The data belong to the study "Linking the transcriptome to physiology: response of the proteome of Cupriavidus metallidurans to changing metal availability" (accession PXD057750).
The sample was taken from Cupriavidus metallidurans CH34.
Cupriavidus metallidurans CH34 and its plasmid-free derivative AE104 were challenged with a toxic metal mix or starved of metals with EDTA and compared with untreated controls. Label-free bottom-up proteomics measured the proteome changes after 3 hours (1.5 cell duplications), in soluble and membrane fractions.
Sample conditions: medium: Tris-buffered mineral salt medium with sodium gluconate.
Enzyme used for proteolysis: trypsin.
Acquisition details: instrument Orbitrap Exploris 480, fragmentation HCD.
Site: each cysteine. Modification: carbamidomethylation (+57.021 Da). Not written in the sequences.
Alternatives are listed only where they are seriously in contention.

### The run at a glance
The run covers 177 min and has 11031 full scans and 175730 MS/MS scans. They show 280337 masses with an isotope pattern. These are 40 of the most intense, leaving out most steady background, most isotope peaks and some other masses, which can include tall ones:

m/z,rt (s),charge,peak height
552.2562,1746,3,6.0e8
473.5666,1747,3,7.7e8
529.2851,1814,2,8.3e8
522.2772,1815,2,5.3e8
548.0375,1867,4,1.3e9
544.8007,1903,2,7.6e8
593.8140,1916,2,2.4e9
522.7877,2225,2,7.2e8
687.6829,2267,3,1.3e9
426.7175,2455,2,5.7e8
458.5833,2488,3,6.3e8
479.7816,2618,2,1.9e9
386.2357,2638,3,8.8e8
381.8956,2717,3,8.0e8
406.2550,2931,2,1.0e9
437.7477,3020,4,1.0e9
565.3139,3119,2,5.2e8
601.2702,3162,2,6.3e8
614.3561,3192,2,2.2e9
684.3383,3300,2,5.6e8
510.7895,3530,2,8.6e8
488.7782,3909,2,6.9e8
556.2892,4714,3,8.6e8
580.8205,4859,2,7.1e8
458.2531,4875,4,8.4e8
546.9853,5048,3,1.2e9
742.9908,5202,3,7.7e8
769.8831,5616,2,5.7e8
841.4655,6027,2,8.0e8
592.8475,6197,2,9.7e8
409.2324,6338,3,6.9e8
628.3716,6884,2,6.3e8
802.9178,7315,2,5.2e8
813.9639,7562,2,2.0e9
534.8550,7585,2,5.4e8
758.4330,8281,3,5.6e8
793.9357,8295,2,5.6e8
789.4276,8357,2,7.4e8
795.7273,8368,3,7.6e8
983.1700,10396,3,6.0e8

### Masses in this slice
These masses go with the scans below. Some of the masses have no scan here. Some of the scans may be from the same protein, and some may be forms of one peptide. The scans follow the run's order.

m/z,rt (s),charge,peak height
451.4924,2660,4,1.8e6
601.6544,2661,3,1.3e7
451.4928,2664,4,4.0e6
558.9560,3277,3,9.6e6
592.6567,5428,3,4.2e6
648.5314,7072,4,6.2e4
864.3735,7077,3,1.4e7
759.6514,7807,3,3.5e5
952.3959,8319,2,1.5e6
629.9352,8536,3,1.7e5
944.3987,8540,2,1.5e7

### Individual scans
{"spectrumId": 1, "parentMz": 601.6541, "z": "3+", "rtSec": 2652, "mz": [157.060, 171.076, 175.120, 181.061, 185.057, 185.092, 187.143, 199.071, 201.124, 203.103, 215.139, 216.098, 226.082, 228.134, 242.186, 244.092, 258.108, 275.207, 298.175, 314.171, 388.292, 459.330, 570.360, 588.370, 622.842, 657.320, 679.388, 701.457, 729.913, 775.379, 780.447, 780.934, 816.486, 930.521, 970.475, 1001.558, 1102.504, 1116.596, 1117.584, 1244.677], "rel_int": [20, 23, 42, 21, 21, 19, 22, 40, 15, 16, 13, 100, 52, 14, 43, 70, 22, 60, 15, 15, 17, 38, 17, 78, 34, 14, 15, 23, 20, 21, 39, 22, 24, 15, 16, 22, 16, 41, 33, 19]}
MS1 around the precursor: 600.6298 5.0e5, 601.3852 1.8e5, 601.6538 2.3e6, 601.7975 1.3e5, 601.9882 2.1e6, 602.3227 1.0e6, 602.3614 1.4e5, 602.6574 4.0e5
Fragment annotation:
  275.207 y2
  388.292 y3
  459.330 y4
  588.370 y5
  701.457 y6
  816.486 y7
  930.521 y8
  1001.558 y9
  1116.596 y10
  1244.677 y11
  622.842 y11^2
  679.388 y12^2
  729.913 y13^2
  780.447 y14^2
  244.092 b2
  1102.504 b10
  570.360 y5-18
  226.082 b2-18
  216.098 a2
  185.092 int. TT-18
  187.143 int. TL-28
  203.103 int. TT
  215.139 int. TL
  242.186 int. LK
  314.171 int. IEA
Interpretation: NETTLKDANDIEALKK [99%]
Source protein: Aspartate-semialdehyde dehydrogenase (asd, Q1LKH8)

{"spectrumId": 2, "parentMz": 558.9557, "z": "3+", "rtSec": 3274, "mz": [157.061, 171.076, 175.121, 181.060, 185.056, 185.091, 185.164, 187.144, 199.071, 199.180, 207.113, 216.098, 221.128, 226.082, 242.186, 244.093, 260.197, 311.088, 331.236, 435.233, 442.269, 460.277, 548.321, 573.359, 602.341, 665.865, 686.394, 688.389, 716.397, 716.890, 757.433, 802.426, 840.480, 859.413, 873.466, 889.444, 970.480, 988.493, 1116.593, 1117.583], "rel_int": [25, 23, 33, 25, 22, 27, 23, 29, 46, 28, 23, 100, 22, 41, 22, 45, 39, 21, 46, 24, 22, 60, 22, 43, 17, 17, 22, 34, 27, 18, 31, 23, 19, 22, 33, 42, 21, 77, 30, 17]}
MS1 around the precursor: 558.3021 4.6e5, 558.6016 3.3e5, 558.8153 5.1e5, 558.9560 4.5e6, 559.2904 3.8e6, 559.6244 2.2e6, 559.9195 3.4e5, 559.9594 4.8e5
Relative to scan 1, the neutral mass is about 128.10 Da lighter. The peaks in common include scan 1's b2. Moved by the same mass: that scan's y3 to 260.197 (y2 here), y4 to 331.236 (y3 here), y5 to 460.277 (y4 here), y6 to 573.359 (y5 here), y7 to 688.389 (y6 here).
Fragment annotation:
  260.197 y2
  331.236 y3
  460.277 y4
  573.359 y5
  688.389 y6
  802.426 y7
  873.466 y8
  988.493 y9
  1116.593 y10
  665.865 y12^2
  716.397 y13^2
  244.093 b2
  242.186 y2-18
  442.269 y4-18
  970.480 y9-18
  226.082 b2-18
  216.098 a2
Interpretation: NETTLKDANDIEALK [99%]
Source protein: Aspartate-semialdehyde dehydrogenase (asd, Q1LKH8)

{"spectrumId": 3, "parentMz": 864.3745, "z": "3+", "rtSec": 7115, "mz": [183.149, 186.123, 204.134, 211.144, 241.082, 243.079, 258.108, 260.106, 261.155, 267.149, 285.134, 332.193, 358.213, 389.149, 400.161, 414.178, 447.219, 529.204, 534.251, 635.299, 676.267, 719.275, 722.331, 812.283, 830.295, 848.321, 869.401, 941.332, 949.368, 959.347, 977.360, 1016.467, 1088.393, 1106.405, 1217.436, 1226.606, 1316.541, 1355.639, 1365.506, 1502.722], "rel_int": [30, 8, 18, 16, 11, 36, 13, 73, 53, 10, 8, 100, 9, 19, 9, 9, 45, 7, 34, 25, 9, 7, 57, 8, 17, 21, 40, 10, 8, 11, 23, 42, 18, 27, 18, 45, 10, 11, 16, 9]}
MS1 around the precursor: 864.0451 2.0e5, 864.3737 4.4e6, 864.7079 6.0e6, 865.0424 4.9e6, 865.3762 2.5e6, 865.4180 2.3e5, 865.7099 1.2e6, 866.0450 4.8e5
Fragment annotation:
  204.134 y2
  261.155 y3
  332.193 y4
  447.219 y5
  534.251 y6
  635.299 y7
  722.331 y8
  869.401 y9
  1016.467 y10
  1226.606 y12
  1355.639 y13
  1502.722 y14
  260.106 b2
  389.149 b3
  1365.506 b11
  186.123 y2-18
  243.079 b2-17
  183.149 int. PI-28
  211.144 int. PI
  258.108 int. QE
  285.134 int. HF
  358.213 int. PIF
  400.161 int. FDH
  414.178 int. HFE
  529.204 int. DHFE
Interpretation: MQEEGDFDHFEPIFFSTSN(deam)AGGK [98%]
Source protein: Aspartate-semialdehyde dehydrogenase (asd, Q1LKH8)

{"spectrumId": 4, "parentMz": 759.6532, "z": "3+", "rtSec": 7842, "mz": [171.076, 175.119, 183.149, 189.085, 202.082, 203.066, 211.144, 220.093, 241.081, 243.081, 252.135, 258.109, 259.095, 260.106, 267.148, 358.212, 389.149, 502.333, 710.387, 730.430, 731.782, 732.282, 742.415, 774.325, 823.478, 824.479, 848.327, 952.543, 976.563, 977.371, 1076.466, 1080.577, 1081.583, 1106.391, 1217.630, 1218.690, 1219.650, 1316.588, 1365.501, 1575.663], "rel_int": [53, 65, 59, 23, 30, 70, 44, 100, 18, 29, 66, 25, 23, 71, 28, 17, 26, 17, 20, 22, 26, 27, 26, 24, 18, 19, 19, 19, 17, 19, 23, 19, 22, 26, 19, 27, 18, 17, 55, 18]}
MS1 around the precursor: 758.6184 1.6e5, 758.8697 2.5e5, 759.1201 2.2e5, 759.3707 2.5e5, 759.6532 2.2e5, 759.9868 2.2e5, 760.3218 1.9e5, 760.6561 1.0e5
Relative to scan 3, the neutral mass is about 314.16 Da lighter. Shared peaks include scan 3's b2, b3 and b11. Shifted by that mass: that scan's y6 to 220.093 (y2 here).
Fragment annotation:
  220.093 y2
  260.106 b2
  389.149 b3
  1365.501 b11
  731.782 b12^2
  202.082 y2-18
  203.066 y2-17
  243.081 b2-17
  358.212 int. PIF
  732.282 b12^2 isotope
Interpretation: MQEEGDFDHFEPIFFSTSN [90%]
Source protein: Aspartate-semialdehyde dehydrogenase (asd, Q1LKH8)

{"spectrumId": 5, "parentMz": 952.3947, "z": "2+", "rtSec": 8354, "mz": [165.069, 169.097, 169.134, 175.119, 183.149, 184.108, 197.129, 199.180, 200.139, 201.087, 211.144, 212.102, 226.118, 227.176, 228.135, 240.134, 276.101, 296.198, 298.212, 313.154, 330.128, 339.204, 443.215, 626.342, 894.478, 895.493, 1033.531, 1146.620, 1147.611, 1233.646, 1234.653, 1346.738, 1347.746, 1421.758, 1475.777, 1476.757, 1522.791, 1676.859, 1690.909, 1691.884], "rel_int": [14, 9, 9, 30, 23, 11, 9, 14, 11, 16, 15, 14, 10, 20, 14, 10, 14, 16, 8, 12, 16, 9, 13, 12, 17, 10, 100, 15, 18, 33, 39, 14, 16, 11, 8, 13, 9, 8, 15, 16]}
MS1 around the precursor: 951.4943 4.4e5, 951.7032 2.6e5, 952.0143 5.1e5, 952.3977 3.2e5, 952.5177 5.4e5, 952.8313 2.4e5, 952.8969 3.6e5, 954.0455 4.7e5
Fragment annotation:
  313.154 y2
  276.101 b2
  212.102 b2-64
Interpretation: M(ox)QEEGDFDHFEPIFF [35%]
Source protein: Aspartate-semialdehyde dehydrogenase (asd, Q1LKH8), if the peptide is right

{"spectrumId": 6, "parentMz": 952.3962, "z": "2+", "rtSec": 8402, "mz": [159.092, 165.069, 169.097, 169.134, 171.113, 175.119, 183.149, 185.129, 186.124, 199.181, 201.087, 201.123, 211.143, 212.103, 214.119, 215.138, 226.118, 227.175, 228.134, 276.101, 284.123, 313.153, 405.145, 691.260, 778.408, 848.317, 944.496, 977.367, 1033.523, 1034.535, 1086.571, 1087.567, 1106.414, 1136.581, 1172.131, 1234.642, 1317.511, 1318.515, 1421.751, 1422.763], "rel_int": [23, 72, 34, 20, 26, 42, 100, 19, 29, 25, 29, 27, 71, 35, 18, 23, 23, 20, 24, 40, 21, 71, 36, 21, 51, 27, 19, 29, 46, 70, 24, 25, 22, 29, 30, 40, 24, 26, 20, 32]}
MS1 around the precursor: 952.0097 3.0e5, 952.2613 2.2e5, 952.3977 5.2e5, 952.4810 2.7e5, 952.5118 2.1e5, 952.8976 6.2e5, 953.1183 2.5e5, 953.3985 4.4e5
Fragment annotation:
  313.153 y2
  276.101 b2
  405.145 b3
  691.260 b11^2
  212.103 b2-64
Interpretation: M(ox)QEEGDFDHFEPIFF [55%]
Source protein: Aspartate-semialdehyde dehydrogenase (asd, Q1LKH8), if the peptide is right

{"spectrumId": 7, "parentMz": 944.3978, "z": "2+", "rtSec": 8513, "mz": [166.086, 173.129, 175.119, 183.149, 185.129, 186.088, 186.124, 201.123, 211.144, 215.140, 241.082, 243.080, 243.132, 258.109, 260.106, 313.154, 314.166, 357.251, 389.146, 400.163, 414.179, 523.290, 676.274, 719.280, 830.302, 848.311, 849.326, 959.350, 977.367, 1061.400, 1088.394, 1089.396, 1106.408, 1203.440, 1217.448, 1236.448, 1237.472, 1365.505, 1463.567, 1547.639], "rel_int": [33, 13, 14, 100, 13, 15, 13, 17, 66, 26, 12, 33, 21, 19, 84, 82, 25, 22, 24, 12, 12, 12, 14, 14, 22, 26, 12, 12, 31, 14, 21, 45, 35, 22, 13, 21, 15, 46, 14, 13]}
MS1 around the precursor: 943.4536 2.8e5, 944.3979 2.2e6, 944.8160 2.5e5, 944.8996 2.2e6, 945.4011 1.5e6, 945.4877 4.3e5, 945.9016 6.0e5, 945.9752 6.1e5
Compared with scan 4, the neutral mass is about 389.16 Da lighter. Recurring here: scan 4's b2, b3 and b11.
Fragment annotation:
  166.086 y1
  313.154 y2
  523.290 y4
  260.106 b2
  389.146 b3
  1089.396 b9
  1365.505 b11
  243.080 b2-17
  1061.400 a9
  400.163 int. FDH
  414.179 int. HFE
Interpretation: MQEEGDFDHFEPIFF [99%]
Source protein: Aspartate-semialdehyde dehydrogenase (asd, Q1LKH8)

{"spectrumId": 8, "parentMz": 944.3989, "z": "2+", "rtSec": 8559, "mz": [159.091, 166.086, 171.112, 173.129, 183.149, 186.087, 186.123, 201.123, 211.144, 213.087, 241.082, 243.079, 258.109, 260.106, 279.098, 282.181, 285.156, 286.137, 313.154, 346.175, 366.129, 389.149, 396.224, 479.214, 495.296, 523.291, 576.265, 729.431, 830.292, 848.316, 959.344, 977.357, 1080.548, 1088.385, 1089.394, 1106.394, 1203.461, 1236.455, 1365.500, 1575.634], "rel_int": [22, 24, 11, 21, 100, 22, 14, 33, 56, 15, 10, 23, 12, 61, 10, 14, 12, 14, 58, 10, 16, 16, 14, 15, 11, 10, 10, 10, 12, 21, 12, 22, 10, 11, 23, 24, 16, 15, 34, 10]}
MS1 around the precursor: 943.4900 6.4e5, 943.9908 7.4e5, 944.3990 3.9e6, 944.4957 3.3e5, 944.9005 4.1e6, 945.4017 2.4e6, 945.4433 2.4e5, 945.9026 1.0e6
The same precursor as scan 7. The peaks in common include scan 7's b2, b3, b9, b11, y1, y2 and y4.
Fragment annotation:
  166.086 y1
  313.154 y2
  523.291 y4
  260.106 b2
  389.149 b3
  1089.394 b9
  1236.455 b10
  1365.500 b11
  1575.634 b13
  243.079 b2-17
Interpretation: MQEEGDFDHFEPIFF [99%]
Source protein: Aspartate-semialdehyde dehydrogenase (asd, Q1LKH8)

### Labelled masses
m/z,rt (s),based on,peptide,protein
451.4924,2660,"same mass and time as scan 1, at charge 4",NETTLKDANDIEALKK,asd
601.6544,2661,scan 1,NETTLKDANDIEALKK,asd
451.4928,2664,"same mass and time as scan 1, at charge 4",NETTLKDANDIEALKK,asd
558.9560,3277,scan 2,NETTLKDANDIEALK,asd
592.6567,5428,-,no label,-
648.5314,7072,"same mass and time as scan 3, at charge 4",MQEEGDFDHFEPIFFSTSN(deam)AGGK,asd
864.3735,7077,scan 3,MQEEGDFDHFEPIFFSTSN(deam)AGGK,asd
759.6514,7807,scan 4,MQEEGDFDHFEPIFFSTSN,asd
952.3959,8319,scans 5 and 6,M(ox)QEEGDFDHFEPIFF (uncertain),"asd, if the peptide is right"
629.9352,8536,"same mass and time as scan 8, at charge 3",MQEEGDFDHFEPIFF,asd
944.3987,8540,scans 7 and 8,MQEEGDFDHFEPIFF,asd

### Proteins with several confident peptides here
- Scans 1, 2, 3, 4, 7 and 8: 5 peptides of Aspartate-semialdehyde dehydrogenase (asd, Q1LKH8). These scans cover residues 20-42 and 49-64 of its 378 residues. Scans 5 and 6 may belong here too.